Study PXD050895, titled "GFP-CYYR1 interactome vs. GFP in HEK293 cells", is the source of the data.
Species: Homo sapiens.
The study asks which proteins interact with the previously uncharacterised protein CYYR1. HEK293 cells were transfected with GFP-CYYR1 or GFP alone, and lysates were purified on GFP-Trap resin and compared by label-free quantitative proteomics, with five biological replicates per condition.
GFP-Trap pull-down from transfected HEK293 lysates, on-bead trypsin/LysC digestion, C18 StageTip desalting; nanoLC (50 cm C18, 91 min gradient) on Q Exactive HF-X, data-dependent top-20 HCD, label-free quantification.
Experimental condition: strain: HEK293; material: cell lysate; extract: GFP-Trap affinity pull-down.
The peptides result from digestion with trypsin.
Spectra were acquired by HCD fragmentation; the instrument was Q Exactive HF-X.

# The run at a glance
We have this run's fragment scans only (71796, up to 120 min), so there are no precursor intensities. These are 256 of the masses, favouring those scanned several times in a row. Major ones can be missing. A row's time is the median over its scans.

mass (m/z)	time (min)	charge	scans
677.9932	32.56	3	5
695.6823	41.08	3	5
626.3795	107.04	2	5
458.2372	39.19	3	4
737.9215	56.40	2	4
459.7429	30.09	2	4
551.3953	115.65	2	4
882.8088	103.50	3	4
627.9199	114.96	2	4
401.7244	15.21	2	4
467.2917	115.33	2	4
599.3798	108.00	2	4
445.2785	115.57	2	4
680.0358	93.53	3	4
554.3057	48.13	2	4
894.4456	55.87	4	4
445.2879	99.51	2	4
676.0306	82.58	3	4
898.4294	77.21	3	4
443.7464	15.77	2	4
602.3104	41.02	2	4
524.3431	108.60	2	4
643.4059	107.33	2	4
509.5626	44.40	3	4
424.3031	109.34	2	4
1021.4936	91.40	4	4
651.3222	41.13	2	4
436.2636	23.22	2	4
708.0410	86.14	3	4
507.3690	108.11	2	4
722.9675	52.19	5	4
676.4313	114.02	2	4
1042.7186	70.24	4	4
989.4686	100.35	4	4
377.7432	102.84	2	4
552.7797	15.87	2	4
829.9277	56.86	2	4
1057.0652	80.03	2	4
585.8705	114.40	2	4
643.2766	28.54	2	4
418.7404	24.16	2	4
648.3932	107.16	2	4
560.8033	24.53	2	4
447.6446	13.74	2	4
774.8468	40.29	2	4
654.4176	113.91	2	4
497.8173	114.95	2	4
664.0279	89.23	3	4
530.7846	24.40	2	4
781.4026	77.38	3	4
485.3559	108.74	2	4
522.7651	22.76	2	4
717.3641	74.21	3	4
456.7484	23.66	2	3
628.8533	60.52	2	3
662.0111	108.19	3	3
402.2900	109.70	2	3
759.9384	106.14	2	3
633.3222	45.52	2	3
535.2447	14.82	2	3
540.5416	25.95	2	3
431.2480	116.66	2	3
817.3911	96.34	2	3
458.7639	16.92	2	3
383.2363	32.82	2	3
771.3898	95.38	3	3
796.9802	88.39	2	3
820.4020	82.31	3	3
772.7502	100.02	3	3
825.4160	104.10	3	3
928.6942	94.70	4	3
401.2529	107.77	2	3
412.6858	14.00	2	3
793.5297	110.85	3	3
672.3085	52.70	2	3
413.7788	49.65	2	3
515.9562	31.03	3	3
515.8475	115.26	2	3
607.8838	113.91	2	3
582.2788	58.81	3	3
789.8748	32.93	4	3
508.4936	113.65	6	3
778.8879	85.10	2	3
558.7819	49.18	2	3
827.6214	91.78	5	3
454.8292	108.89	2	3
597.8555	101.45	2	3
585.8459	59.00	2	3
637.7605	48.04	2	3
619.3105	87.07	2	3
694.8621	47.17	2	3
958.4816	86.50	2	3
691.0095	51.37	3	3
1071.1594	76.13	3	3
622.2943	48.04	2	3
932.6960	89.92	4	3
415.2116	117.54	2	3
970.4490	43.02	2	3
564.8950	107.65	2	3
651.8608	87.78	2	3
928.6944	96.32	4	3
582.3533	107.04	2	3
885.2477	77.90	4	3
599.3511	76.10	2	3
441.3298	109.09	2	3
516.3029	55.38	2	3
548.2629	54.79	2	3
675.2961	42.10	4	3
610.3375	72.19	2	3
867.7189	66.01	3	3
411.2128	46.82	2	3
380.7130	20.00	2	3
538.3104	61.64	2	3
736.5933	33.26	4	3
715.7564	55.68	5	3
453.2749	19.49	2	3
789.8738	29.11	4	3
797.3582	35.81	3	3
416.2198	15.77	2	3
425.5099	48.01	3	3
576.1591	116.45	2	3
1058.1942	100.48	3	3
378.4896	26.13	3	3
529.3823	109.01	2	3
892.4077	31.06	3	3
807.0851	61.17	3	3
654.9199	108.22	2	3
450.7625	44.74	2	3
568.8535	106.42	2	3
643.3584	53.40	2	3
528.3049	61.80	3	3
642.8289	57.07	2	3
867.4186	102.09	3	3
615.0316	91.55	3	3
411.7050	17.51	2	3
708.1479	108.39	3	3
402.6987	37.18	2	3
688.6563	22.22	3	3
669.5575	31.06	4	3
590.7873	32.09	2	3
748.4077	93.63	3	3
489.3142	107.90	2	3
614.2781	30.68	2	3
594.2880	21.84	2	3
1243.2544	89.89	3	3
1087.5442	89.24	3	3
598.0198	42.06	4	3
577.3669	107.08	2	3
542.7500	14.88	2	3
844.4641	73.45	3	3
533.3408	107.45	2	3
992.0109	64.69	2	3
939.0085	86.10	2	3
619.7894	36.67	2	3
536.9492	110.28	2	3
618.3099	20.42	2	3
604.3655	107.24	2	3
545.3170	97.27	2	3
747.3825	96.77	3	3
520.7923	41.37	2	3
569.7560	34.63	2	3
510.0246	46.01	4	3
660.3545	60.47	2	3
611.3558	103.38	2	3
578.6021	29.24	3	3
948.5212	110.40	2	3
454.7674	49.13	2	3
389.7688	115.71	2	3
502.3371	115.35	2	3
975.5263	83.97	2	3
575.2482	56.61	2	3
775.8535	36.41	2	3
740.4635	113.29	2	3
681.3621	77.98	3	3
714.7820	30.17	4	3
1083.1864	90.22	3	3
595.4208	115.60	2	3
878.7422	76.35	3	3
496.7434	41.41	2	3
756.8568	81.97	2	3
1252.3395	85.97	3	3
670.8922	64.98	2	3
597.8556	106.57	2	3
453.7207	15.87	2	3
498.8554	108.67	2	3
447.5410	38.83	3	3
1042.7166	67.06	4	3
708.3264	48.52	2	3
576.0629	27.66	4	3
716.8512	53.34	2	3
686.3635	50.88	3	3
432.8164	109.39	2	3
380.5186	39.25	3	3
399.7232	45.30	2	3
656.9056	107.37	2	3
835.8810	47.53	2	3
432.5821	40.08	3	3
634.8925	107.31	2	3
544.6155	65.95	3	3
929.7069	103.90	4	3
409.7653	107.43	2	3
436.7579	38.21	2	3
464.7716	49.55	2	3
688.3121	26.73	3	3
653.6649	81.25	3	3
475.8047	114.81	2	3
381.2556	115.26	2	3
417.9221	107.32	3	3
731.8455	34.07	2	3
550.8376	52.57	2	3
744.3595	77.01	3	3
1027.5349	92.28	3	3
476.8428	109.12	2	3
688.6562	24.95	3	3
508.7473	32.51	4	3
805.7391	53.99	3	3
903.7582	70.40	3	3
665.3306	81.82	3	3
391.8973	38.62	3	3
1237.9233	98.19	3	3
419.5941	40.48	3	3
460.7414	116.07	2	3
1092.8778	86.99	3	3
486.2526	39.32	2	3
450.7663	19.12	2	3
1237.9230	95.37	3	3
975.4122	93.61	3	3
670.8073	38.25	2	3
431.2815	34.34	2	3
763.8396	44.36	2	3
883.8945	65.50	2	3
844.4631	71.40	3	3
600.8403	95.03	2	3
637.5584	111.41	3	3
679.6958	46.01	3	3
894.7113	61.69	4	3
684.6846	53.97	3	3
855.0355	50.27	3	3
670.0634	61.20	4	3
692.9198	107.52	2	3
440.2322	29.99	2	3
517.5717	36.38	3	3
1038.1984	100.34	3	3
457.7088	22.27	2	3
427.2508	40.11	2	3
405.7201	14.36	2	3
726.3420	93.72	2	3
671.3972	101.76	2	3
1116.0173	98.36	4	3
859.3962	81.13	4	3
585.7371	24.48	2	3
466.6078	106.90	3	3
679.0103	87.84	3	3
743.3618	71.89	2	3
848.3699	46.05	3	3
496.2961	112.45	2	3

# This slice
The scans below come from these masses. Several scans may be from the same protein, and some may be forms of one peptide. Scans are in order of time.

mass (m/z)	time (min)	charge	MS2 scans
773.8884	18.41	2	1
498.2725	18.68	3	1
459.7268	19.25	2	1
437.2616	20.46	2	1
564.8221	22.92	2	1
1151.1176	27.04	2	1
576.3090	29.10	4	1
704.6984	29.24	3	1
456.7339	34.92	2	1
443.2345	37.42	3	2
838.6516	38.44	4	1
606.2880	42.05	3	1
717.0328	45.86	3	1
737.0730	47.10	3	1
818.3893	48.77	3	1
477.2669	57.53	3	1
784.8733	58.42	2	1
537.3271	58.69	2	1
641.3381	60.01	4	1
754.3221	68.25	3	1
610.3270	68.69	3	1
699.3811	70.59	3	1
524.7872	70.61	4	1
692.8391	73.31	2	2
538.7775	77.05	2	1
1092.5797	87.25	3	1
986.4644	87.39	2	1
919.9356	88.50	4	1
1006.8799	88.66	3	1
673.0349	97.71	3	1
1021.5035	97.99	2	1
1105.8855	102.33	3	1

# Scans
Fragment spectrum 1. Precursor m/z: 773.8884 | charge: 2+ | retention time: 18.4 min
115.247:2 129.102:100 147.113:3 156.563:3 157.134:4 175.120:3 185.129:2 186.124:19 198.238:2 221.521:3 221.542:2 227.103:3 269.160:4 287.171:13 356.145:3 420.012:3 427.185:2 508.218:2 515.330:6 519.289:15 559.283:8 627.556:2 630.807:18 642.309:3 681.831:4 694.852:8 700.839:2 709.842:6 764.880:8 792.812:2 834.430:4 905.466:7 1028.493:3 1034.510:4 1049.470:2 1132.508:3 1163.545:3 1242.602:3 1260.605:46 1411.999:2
What each peak is: y1-H2O 129.102 | y1 147.113 | GK internal 186.124 | PE internal 227.103 | b3-H2O 269.160 | b3 287.171 | PEE internal 356.145 | PEEA internal 427.185 | y4 519.289 | y11++ 630.807 | b6 642.309 | y12++ 694.852 | b13++ 700.839 | prec-H2O++ 764.880 | y7 834.430 | y8 905.466 | b10 1028.493 | y9 1034.510 | y10 1163.545 | y11-H2O 1242.602 | y11 1260.605
Peptide candidates:
1) TGKPEEASLDSREK [0.99]

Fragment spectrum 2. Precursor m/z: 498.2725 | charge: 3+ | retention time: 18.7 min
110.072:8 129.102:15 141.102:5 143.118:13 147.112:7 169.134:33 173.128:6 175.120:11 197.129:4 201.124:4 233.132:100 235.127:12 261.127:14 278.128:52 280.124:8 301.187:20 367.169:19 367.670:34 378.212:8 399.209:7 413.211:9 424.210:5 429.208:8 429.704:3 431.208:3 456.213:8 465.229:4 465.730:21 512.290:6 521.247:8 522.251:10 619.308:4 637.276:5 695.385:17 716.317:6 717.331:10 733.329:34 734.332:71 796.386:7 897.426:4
What each peak is: imm. H 110.072 | y1 175.120 | y6++ 378.212 | y3 399.209 | y10+++ 413.211 | y4 512.290 | y10++ 619.308
Peptide candidates:
1) LK(me)HMVDDKIHSR [0.40]

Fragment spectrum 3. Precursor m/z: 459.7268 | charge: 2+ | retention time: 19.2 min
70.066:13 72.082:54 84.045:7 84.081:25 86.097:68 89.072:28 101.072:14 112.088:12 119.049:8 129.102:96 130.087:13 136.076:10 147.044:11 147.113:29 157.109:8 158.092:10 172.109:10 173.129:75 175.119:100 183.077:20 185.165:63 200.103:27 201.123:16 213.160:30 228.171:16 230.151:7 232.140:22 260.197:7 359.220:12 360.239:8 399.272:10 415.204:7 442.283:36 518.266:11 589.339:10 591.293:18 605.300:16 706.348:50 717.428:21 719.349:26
What each peak is: imm. V 72.082 | imm. E-H2O 84.045 | imm. Q 101.072 | imm. R-NH3 112.088 | y1-H2O 157.109 | y1-NH3 158.092 | a2 172.109 | y1 175.119 | b2-NH3 183.077 | b2 200.103 | y7-H2O++ 415.204 | y5 591.293 | y6 719.349
Peptide candidates:
1) AQQGEVMR [0.90]

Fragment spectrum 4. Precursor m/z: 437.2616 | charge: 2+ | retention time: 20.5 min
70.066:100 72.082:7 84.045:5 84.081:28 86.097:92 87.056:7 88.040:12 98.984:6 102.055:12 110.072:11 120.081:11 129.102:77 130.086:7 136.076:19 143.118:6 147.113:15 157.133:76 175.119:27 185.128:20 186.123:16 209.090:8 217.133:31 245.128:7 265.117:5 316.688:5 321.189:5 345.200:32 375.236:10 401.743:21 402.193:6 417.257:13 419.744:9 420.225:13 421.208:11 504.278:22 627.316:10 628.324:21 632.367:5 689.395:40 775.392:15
What each peak is: imm. E-H2O 84.045 | imm. K-NH3 84.081 | imm. L/I 86.097 | imm. E 102.055 | a2 157.133 | y1 175.119 | b2 185.128 | GK internal 186.123 | y5++ 316.688 | y6++ 345.200 | y3 375.236 | y7++ 401.743 | y4 504.278 | y5 632.367 | y6 689.395
Peptide candidates:
1) ALGKESLR [0.99]

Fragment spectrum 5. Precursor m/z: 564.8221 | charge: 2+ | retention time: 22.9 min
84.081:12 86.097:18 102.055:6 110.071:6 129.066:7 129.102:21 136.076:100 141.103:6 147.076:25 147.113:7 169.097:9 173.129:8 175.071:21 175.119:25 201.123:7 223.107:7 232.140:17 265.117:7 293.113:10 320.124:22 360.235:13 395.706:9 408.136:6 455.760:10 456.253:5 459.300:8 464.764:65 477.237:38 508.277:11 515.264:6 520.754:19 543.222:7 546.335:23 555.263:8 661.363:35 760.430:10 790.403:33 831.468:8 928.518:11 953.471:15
What each peak is: imm. K-NH3 84.081 | imm. L/I 86.097 | imm. E 102.055 | a2 173.129 | y1 175.119 | b2 201.123 | y8-H2O++ 455.760 | y8-NH3++ 456.253 | y8++ 464.764 | y9++ 508.277 | y6 760.430 | y7 831.468 | y8 928.518
Peptide candidates:
1) LSPATENKLR [0.99]

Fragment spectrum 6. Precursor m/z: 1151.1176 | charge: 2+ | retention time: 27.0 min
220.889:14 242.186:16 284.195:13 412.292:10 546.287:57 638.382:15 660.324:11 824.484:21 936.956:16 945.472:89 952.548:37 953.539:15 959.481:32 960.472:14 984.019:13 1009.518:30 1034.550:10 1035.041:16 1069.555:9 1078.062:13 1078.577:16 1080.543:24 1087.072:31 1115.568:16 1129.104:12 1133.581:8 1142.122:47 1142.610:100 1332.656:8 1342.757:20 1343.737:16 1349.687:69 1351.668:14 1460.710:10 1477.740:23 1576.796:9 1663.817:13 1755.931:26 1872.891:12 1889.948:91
What each peak is: IK internal 242.186 | b3 284.195 | b4 412.292 | y5 546.287 | b6 638.382 | y6 660.324 | b8 824.484 | y17-NH3++ 936.956 | y17++ 945.472 | b9 952.548 | y9 959.481 | b18++ 984.019 | y18++ 1009.518 | b19++ 1034.550 | b20-NH3++ 1069.555 | b20++ 1078.062 | y10 1115.568 | prec-H2O++ 1142.122 | prec-NH3++ 1142.610 | y12-NH3 1332.656 | b12 1342.757 | y12 1349.687 | y13-NH3 1460.710 | y13 1477.740 | y14 1576.796 | b16 1755.931 | y17-NH3 1872.891 | y17 1889.948
Peptide candidates:
1) LGIKPESVQPHRPTTNPNTSK [0.99]

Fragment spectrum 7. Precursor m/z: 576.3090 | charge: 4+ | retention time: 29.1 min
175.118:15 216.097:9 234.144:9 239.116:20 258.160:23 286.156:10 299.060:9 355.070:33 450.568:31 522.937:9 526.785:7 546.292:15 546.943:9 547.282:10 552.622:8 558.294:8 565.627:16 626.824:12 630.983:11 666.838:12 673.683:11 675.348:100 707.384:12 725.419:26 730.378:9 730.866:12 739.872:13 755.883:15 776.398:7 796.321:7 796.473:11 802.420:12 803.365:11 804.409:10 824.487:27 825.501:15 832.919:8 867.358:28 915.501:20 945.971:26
Against scan 6, this peptide measures about 0.99 Da heavier. Shared peaks include scan 6's b8 and y5. Moved by the same mass, divided by the ion's charge: that scan's y17++ to 945.971.
What each peak is: TN internal 216.097 | y2 234.144 | y12+++ 450.568 | y5 546.292 | y10++ 558.294 | y11++ 626.824 | y17+++ 630.983 | y12-NH3++ 666.838 | y18+++ 673.683 | y12++ 675.348 | b7 725.419 | y20+++ 730.378 | y13-H2O++ 730.866 | y13++ 739.872 | b8 824.487 | y15++ 832.919 | y17++ 945.971
Peptide candidates:
1) LGIKPESVQ(deam)PHRPTTNPNTSK [0.99]

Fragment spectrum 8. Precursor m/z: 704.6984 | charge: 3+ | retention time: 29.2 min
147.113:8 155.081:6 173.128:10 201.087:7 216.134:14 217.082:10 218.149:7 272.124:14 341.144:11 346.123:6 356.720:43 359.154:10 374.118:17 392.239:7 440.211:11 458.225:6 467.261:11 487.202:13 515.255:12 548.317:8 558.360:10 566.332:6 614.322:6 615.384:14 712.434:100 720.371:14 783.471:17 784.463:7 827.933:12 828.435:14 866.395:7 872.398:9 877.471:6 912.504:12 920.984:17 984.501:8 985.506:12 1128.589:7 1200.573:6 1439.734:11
What each peak is: y1 147.113 | PG internal 155.081 | AE internal 201.087 | SK internal 216.134 | ES internal 217.082 | b3 272.124 | b4-H2O 341.144 | SEE internal 346.123 | y7++ 356.720 | b4 359.154 | y8++ 392.239 | b5-H2O 440.211 | b5 458.225 | PGPSK internal 467.261 | y5 558.360 | PGPSKV internal 566.332 | y18+++ 614.322 | y6 615.384 | y7 712.434 | y14++ 720.371 | y8 783.471 | y16++ 827.933 | y16++ isotope 828.435 | y17++ 877.471 | y18++ 920.984 | b10 984.501 | y19++ 985.506 | y11 1128.589 | b12 1200.573 | y14 1439.734
Peptide candidates:
1) AAESVSKPDVSEEAPGPSKVK [0.99]

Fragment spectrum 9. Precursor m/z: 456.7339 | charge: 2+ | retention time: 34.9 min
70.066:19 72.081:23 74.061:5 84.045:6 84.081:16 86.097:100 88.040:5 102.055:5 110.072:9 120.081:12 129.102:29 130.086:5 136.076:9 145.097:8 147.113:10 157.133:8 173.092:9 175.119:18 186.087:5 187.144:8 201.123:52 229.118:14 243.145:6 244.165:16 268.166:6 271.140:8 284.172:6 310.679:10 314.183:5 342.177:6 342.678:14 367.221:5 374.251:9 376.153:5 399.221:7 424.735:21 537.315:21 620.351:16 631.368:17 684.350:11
What each peak is: imm. V 72.081 | imm. K-NH3 84.081 | imm. F 120.081 | y1 175.119 | a2 201.123 | b2 229.118 | y5-CH4SO++ 310.679 | y5++ 342.678 | b3 376.153 | prec-CH4SO++ 424.735 | y4 537.315 | y5-CH4SO 620.351 | y5 684.350
Peptide candidates:
1) (ac)-VSM(ox)SFKR [0.90]

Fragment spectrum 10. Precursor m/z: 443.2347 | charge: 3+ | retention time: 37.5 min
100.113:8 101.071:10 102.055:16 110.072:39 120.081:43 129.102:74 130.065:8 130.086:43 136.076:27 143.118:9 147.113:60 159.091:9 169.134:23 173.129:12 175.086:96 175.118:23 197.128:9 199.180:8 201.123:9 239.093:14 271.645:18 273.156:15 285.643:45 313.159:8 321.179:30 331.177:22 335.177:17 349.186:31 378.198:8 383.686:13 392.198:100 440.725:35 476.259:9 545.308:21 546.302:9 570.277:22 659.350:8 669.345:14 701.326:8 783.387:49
What each peak is: y1 175.118 | y5++ 273.156 | y7-NH3++ 378.198 | y5 545.308 | y6 659.350 | b7 669.345 | b8 783.387
Peptide candidates:
1) SGISPNLNVVDGR [0.30]

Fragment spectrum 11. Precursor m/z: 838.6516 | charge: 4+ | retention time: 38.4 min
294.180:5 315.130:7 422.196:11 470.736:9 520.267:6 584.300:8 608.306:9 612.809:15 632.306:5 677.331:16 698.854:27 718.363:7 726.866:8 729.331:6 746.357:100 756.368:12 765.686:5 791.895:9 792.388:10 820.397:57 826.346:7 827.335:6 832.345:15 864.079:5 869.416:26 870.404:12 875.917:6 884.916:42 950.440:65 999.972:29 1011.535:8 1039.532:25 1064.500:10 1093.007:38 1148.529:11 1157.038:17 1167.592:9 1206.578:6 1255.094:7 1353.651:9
What each peak is: nothing assigned
Peptide candidates: unknown

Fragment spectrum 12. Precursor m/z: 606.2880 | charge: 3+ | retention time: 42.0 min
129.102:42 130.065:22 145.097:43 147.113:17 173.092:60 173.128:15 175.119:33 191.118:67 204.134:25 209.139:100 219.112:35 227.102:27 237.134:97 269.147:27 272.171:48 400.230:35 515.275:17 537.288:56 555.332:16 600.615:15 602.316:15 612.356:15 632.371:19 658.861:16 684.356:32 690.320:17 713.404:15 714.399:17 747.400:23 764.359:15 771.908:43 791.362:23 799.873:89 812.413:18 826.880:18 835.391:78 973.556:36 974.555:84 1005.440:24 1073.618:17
What each peak is: y1-H2O 129.102 | y1 147.113 | a2 173.128 | prec-NH3+++ 600.615 | y6 684.356 | y14-H2O++ 799.873 | y7 812.413 | b9 1005.440
Peptide candidates:
1) ISLCM(ox)PESQQQNTPPK [0.55]
2) GAGGEENKENERPSAGSK [0.15]

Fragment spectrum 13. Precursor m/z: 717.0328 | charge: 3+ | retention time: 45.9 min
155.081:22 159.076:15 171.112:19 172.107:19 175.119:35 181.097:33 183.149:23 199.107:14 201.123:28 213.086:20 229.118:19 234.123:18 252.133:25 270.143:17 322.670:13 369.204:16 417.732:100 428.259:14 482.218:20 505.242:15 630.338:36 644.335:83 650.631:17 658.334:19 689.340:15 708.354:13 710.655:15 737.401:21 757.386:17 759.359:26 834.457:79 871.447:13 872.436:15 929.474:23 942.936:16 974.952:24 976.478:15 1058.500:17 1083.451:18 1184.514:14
What each peak is: y1 175.119 | PAT-H2O internal 252.133 | PAT internal 270.143 | y6++ 322.670 | y6 644.335 | y7 759.359 | y8 872.436 | y9 929.474 | y10 1058.500
Peptide candidates:
1) KDLAHTPSQLEGLDPATEAR [0.90]

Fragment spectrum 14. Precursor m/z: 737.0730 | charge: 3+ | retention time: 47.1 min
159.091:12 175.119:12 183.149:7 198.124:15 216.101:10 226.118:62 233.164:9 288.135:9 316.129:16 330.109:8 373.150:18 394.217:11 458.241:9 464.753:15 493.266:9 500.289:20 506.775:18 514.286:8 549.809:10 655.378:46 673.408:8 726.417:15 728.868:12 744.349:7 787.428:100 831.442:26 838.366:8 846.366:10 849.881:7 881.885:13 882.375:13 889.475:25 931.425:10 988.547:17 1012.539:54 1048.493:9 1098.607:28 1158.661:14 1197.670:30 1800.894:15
What each peak is: PQ-CO internal 198.124 | PQ internal 226.118 | y8++ 394.217 | y9++ 458.241 | b9++ 464.753 | y10++ 506.775 | b10++ 514.286 | b11++ 549.809 | y8 787.428 | b8 831.442 | y10 1012.539 | b11 1098.607 | b12 1197.670
Peptide candidates:
1) ILQGPHANPVAVPQPGASVQTK [0.90]

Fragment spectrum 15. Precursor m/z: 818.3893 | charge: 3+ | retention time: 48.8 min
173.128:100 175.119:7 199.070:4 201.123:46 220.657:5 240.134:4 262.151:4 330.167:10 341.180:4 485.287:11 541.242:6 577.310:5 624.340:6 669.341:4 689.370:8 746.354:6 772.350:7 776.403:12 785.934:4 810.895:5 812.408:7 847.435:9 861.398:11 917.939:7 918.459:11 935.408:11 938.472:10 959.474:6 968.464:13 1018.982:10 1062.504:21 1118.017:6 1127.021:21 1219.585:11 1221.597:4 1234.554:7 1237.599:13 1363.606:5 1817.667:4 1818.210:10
What each peak is: a2 173.128 | b2 201.123 | b3 330.167 | y5 541.242 | y6 669.341 | y13++ 746.354 | y7 772.350 | y15++ 861.398 | y16++ 917.939 | y8 935.408 | y17-H2O++ 959.474 | y17++ 968.464 | y18++ 1018.982 | y19++ 1062.504 | y20-H2O++ 1118.017 | y20++ 1127.021 | b11 1219.585 | y11 1234.554 | y12 1363.606
Peptide candidates:
1) SLESTTLTEKEGEIYCKGCYAK [0.99]

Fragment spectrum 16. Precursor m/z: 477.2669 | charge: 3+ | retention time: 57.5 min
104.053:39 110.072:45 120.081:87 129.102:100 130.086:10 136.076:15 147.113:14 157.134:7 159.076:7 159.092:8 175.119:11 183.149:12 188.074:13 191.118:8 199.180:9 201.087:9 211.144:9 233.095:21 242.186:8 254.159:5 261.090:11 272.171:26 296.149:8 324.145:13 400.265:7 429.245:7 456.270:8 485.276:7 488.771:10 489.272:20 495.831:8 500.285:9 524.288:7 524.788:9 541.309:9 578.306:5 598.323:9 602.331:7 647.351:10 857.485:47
What each peak is: imm. M 104.053 | imm. F 120.081 | y1 175.119 | a2 233.095 | y2-H2O 254.159 | b2 261.090 | y2 272.171 | y7++ 429.245 | LFVE internal 489.272 | y4 500.285 | y5 647.351 | y7 857.485
Peptide candidates:
1) MEALKPLFVEPR [0.99]

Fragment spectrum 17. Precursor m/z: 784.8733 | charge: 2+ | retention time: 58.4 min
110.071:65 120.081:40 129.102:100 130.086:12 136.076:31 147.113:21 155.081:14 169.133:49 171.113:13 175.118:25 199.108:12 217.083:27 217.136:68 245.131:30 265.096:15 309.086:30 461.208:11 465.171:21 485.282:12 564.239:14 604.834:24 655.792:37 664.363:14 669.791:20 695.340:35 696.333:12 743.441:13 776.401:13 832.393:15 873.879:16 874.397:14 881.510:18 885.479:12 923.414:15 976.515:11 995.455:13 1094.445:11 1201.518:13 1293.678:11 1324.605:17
What each peak is: imm. H 110.071 | imm. Y 136.076 | a2 217.136 | b2 245.131 | b4 461.208 | HPDD internal 465.171 | PDDHV internal 564.239 | b11++ 669.791 | y6 695.340 | y7 832.393 | y8 995.455 | b10 1201.518 | y11 1324.605
Peptide candidates:
1) LMSELYHPDDHVL [0.99]

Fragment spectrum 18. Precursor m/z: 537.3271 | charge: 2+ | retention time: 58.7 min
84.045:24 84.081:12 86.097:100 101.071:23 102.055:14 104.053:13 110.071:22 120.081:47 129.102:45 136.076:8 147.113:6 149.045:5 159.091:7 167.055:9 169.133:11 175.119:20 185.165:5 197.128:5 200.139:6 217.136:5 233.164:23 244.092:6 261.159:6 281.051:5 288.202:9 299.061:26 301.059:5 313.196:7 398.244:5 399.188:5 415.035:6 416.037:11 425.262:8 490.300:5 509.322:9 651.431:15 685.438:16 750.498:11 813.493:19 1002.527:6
What each peak is: imm. Q-NH3 84.045 | imm. L/I 86.097 | imm. Q 101.071 | imm. F 120.081 | y1 175.119 | a2 233.164 | b2 261.159 | y2 288.202 | y6 685.438 | y7 813.493
Peptide candidates:
1) LFQGQLVLR [0.99]

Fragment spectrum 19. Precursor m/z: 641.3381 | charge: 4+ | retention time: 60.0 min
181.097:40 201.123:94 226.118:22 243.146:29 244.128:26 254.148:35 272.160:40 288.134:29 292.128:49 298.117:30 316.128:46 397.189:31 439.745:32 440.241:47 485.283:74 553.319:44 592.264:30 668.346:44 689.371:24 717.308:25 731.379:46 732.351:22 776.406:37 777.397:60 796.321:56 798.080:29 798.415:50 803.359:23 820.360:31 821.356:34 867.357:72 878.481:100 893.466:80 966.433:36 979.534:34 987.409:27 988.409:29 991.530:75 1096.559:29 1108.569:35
What each peak is: b3-H2O 254.148 | b3 272.160 | y7++ 439.745 | y4 553.319 | y5 668.346 | y18+++ 731.379 | y20+++ 798.080 | y20+++ isotope 798.415 | y7 878.481 | y15++ 893.466 | y8 979.534 | y18++ 1096.559 | y9 1108.569
Peptide candidates:
1) AVTVYDKPASFFKETPLDLQHR [0.90]

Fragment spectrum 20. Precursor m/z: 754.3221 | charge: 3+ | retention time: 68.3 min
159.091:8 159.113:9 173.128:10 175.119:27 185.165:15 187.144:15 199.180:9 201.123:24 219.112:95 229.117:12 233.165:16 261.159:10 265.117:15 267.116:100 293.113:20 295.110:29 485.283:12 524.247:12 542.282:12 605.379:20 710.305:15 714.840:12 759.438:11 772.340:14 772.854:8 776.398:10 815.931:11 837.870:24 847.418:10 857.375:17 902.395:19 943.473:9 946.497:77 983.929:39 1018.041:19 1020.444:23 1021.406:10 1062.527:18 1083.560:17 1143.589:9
What each peak is: y1 175.119 | IF-CO internal 233.165 | IF internal 261.159 | YE-CO internal 265.117 | a2 267.116 | YE internal 293.113 | b2 295.110 | y9++ 542.282 | y5 605.379 | y12++ 714.840 | y14++ 837.870 | y15++ 902.395 | y8 946.497 | y16++ 983.929 | y9 1083.560
Peptide candidates:
1) YMYEMDDTEHPEDGIFIR [0.99]

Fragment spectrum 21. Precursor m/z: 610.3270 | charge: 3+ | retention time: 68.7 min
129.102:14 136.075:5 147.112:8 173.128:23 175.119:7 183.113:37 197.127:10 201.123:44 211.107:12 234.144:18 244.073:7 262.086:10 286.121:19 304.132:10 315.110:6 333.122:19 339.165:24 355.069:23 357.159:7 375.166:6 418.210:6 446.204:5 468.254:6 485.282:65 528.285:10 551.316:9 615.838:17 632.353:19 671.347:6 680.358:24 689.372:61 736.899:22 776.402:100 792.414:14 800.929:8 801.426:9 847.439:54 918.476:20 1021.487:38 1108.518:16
What each peak is: y1-H2O 129.102 | y1 147.112 | a2 201.123 | b2-H2O 211.107 | y2 234.144 | b3-H2O 339.165 | y10++ 551.316 | y11++ 615.838 | y12-H2O++ 671.347 | y12++ 680.358 | y13++ 736.899 | y14-NH3++ 792.414 | y14++ 800.929 | y14++ isotope 801.426
Peptide candidates:
1) EVQLEELEAARDLVSK [0.90]

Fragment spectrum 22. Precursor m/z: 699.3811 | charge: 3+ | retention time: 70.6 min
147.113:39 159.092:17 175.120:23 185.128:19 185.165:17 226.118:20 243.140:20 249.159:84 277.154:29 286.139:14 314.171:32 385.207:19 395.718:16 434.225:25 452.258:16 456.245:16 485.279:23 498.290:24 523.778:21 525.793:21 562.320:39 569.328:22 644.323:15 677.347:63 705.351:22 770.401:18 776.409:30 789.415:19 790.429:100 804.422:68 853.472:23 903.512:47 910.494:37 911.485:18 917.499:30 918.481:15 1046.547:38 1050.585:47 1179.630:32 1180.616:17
What each peak is: y1 147.113 | a2 249.159 | b2 277.154 | DAV internal 286.139 | y7++ 395.718 | y4 434.225 | y8++ 452.258 | b9++ 523.778 | y9++ 525.793 | y5 562.320 | y6 677.347 | b6 705.351 | y14++ 789.415 | y7 790.429 | b7 804.422 | y15++ 853.472 | y8 903.512 | y16++ 910.494 | b8 917.499 | b9 1046.547 | y9 1050.585 | y10 1179.630
Peptide candidates:
1) LYNKDAVIEFLLDKSAEK [0.99]

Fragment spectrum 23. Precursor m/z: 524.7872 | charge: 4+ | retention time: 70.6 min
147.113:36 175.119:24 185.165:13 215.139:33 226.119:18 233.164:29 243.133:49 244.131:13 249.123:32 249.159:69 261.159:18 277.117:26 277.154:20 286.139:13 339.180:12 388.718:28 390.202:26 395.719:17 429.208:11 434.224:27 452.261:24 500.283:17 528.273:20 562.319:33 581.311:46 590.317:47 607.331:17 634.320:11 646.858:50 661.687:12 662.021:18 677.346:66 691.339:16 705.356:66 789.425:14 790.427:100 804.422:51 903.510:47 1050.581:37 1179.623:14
The same neutral mass as scan 22, at another charge and at about the same time. Recurring here: scan 22's y6, y7, y7++, y8, y8++, y9, y10 and y14++.
What each peak is: y1 147.113 | IE-CO internal 215.139 | FL-CO internal 233.164 | IE internal 243.133 | KD internal 244.131 | EF-CO internal 249.123 | a2 249.159 | FL internal 261.159 | EF internal 277.117 | b2 277.154 | DAV internal 286.139 | y6++ 339.180 | IEF internal 390.202 | y7++ 395.719 | NKDA internal 429.208 | y4 434.224 | y8++ 452.261 | y5 562.319 | y10-H2O++ 581.311 | y10++ 590.317 | y16+++ 607.331 | b5 634.320 | y11++ 646.858 | y17+++ 661.687 | y17+++ isotope 662.021 | y6 677.346 | b6 705.356 | y14++ 789.425 | y7 790.427 | b7 804.422 | y8 903.510 | y9 1050.581 | y10 1179.623
Peptide candidates:
1) LYNKDAVIEFLLDKSAEK [0.99]

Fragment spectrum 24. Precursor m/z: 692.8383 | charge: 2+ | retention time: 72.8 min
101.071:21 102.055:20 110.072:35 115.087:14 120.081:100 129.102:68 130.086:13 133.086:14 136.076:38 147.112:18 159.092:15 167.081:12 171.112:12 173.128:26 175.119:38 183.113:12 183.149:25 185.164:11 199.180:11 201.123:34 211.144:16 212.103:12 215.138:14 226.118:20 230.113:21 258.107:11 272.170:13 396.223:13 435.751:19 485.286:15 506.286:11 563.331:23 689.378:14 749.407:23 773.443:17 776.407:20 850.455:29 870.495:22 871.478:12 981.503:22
What each peak is: imm. Q 101.071 | imm. F 120.081 | imm. W 159.092 | y1 175.119 | b3-H2O 258.107 | y5 563.331 | y6 749.407 | y7 850.455 | y8 981.503
Peptide candidates:
1) SSTQMTWGALFR [0.90]

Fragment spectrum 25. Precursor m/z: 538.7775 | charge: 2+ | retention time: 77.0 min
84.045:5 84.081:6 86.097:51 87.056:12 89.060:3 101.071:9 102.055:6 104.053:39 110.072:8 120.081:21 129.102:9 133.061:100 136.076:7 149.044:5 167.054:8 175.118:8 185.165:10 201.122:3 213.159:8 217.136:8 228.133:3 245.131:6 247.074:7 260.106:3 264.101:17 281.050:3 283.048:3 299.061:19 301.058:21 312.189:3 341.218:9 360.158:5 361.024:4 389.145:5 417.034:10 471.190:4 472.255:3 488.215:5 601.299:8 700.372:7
What each peak is: imm. E-H2O 84.045 | imm. L/I 86.097 | imm. N 87.056 | imm. Q 101.071 | imm. E 102.055 | imm. M 104.053 | y1 133.061 | a2 185.165 | b2 213.159 | LM-CO internal 217.136 | VQ internal 228.133 | LM internal 245.131 | y2-NH3 247.074 | QM internal 260.106 | y2 264.101 | b3 341.218 | y3-NH3 360.158 | QME internal 389.145 | b4 472.255 | VQME internal 488.215 | b5 601.299 | b6 700.372
Peptide candidates:
1) LVQMEVLMN [0.99]

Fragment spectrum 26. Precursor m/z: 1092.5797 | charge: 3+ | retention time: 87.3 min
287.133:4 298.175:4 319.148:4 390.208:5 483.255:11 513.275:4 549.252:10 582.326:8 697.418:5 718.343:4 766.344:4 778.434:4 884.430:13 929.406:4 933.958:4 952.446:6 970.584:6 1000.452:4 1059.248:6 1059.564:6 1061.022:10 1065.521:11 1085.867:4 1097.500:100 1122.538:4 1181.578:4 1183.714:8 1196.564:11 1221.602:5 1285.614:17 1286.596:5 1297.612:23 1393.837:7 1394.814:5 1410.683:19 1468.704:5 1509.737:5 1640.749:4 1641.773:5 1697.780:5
What each peak is: b5 513.275 | y13++ 697.418 | y9 970.584 | b11 1181.578 | y11 1183.714 | b12-NH3 1221.602 | y13 1393.837 | b16 1640.749 | b17 1697.780
Peptide candidates:
1) STRPAPQESLNGSLSDGPSPINVENVALLLAK as its M+1 isotope [0.60]

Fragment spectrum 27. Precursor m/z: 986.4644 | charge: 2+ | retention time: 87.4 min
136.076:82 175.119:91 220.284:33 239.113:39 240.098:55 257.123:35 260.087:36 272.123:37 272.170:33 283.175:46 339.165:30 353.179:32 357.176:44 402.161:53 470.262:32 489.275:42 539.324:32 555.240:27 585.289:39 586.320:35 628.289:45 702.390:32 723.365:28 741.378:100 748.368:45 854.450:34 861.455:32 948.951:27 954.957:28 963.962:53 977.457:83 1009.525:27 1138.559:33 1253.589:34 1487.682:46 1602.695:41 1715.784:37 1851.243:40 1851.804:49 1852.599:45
What each peak is: nothing assigned
Peptide candidates: no reliable match

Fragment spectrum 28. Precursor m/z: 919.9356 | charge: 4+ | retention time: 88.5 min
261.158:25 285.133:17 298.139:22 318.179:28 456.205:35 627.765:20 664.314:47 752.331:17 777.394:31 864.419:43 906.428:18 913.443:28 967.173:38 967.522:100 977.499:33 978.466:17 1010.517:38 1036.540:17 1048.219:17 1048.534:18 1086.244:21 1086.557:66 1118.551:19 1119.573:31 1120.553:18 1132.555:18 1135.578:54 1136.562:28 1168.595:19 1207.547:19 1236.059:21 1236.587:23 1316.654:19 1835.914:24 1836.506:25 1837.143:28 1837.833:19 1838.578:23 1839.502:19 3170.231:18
What each peak is: APE internal 298.139 | b5 456.205 | y6 664.314 | y7 777.394 | y8 864.419 | y9 977.499 | y11-NH3 1118.551 | y11 1135.578 | b12 1207.547
Peptide candidates:
1) ASAPEPPAEEEVATGTTSASDDLEALGTLSLGTTEEK as its M+2 isotope [0.60]

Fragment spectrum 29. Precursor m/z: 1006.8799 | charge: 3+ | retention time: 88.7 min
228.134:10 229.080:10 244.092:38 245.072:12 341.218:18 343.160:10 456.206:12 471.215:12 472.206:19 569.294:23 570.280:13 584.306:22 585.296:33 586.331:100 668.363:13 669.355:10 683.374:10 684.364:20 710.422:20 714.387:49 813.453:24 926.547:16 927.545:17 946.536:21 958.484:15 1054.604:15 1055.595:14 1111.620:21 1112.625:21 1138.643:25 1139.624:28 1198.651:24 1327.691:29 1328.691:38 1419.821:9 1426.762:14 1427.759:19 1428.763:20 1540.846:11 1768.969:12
What each peak is: nothing assigned
Peptide candidates: no confident match

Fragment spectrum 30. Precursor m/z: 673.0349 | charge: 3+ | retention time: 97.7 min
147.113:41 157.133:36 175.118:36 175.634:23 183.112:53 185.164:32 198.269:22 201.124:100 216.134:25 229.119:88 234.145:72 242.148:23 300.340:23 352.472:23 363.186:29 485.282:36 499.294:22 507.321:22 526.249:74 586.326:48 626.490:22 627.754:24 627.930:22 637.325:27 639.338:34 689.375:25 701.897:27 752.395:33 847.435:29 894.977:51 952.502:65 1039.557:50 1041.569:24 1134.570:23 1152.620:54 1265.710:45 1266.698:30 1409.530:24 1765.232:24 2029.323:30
What each peak is: y1 147.113 | a2 201.124 | y2-H2O 216.134 | b2 229.119 | y2 234.145 | y3 363.186 | y4 526.249 | y5 639.338 | y12++ 701.897 | b8-H2O 847.435 | y16++ 894.977 | y17++ 952.502 | y9 1039.557 | b11-H2O 1134.570 | y11 1265.710
Peptide candidates:
1) LDTDGIHLLSSLLLYESK [0.99]

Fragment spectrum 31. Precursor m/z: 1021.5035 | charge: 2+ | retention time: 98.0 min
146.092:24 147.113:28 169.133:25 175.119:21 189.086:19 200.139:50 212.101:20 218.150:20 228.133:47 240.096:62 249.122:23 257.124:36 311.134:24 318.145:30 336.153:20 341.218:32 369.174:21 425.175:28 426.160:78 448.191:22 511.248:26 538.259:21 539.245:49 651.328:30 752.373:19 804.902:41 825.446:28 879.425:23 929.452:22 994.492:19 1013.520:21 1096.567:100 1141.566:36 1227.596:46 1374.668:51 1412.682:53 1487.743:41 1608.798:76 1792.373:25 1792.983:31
What each peak is: y1 147.113 | y2-H2O 200.139 | a2 212.101 | y2 218.150 | b2 240.096 | b3 311.134 | b4 426.160 | a5 511.248 | b5 539.245 | y12++ 752.373 | y9 1096.567
Peptide candidates:
1) (pyro)-QQADIIFM(ox)PYNYLLDAK [0.90]

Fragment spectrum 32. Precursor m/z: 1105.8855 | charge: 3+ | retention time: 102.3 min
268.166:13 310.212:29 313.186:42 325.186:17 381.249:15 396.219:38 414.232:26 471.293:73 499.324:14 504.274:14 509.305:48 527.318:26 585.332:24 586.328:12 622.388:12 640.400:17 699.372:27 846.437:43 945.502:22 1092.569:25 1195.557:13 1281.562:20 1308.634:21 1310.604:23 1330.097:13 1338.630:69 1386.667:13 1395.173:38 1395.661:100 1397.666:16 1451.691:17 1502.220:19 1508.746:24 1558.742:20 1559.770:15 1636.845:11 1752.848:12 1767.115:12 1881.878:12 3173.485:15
What each peak is: b3 313.186 | PNI internal 325.186 | b4-H2O 396.219 | b4 414.232 | y4 471.293 | b5-H2O 509.305 | b5 527.318 | y5 585.332 | b6-H2O 622.388 | b6 640.400 | y6 699.372 | y7 846.437 | y8 945.502 | y9 1092.569 | y11 1308.634 | y23-NH3++ 1330.097 | y23++ 1338.630 | y24-NH3++ 1386.667 | y24++ 1395.173 | y12 1395.661 | y25++ 1451.691 | y26++ 1502.220 | y13 1508.746 | y27++ 1558.742 | y14 1636.845
Peptide candidates:
1) AQLTLLGTEMDYVEDKLSSEFVFNNPNIK [0.90]

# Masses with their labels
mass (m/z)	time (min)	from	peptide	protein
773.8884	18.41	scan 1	TGKPEEASLDSREK	RTF2
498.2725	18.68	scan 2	LK(me)HMVDDKIHSR (only a guess)	POLR2B, if the peptide is right
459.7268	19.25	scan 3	AQQGEVMR	XPO5
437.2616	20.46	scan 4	ALGKESLR	GALK1
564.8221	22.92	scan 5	LSPATENKLR	NUP93
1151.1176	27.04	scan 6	LGIKPESVQPHRPTTNPNTSK	CSRP2
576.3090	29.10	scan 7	LGIKPESVQ(deam)PHRPTTNPNTSK	CSRP2
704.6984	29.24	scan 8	AAESVSKPDVSEEAPGPSKVK	RTF2
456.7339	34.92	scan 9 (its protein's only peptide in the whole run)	(ac)-VSM(ox)SFKR	LAPTM4A (rests on one peptide)
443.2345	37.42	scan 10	SGISPNLNVVDGR (only a guess)	SASS6, if the peptide is right
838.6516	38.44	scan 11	not assigned	-
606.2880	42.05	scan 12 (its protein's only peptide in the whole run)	ISLCM(ox)PESQQQNTPPK (uncertain)	JMJD1C, if the peptide is right (rests on one peptide)
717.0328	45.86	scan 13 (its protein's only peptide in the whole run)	KDLAHTPSQLEGLDPATEAR	CCNK (rests on one peptide)
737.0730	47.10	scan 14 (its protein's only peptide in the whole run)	ILQGPHANPVAVPQPGASVQTK	RADX (rests on one peptide)
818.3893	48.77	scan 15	SLESTTLTEKEGEIYCKGCYAK	CSRP2
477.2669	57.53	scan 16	MEALKPLFVEPR	RTEL1
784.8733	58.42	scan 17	LMSELYHPDDHVL	EIF2B2
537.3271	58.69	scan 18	LFQGQLVLR	USP1
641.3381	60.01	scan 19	AVTVYDKPASFFKETPLDLQHR	ALG1
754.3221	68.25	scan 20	YMYEMDDTEHPEDGIFIR	BUB3
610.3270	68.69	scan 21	EVQLEELEAARDLVSK	GALK1
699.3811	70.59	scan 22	LYNKDAVIEFLLDKSAEK	RTF2
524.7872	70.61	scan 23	LYNKDAVIEFLLDKSAEK	RTF2
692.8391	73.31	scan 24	SSTQMTWGALFR	XPO5
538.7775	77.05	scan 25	LVQMEVLMN	NUP93
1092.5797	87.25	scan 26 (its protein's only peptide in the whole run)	STRPAPQESLNGSLSDGPSPINVENVALLLAK as its M+1 isotope (uncertain)	HPS5, if the peptide is right (rests on one peptide)
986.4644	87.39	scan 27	not assigned	-
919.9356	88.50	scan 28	ASAPEPPAEEEVATGTTSASDDLEALGTLSLGTTEEK as its M+2 isotope (uncertain)	NCKIPSD, if the peptide is right
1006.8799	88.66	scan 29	not assigned	-
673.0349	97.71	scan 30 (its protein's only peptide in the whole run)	LDTDGIHLLSSLLLYESK	CDK18 (rests on one peptide)
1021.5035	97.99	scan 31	(pyro)-QQADIIFM(ox)PYNYLLDAK	RTEL1
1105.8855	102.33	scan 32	AQLTLLGTEMDYVEDKLSSEFVFNNPNIK	ISCA1

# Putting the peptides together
- Scans 1, 8, 22 and 23: 3 peptides of Replication termination factor 2 (RTF2, Q9BY42). These scans cover residues 56-73 and 204-238 of its 306 residues.
- Scans 3 and 24: 2 peptides of Exportin-5 (XPO5, Q9HAV4). These scans cover residues 369-380 and 441-448 of its 1204 residues.
- Scans 4 and 21: 2 peptides of Galactokinase (GALK1, P51570). These scans cover residues 249-272 of its 392 residues.
- Scans 5 and 25: 2 peptides of Nuclear pore complex protein Nup93 (NUP93, Q8N1F7). These scans cover residues 363-372 and 811-819 of its 819 residues.
- Scans 6, 7 and 15: 2 peptides of Cysteine and glycine-rich protein 2 (CSRP2, Q16527). These scans cover residues 88-108 and 152-173 of its 193 residues.
- Scans 16 and 31: 2 peptides of Regulator of telomere elongation helicase 1 (RTEL1, Q9NZ71). These scans cover residues 217-233 and 582-593 of its 1219 residues.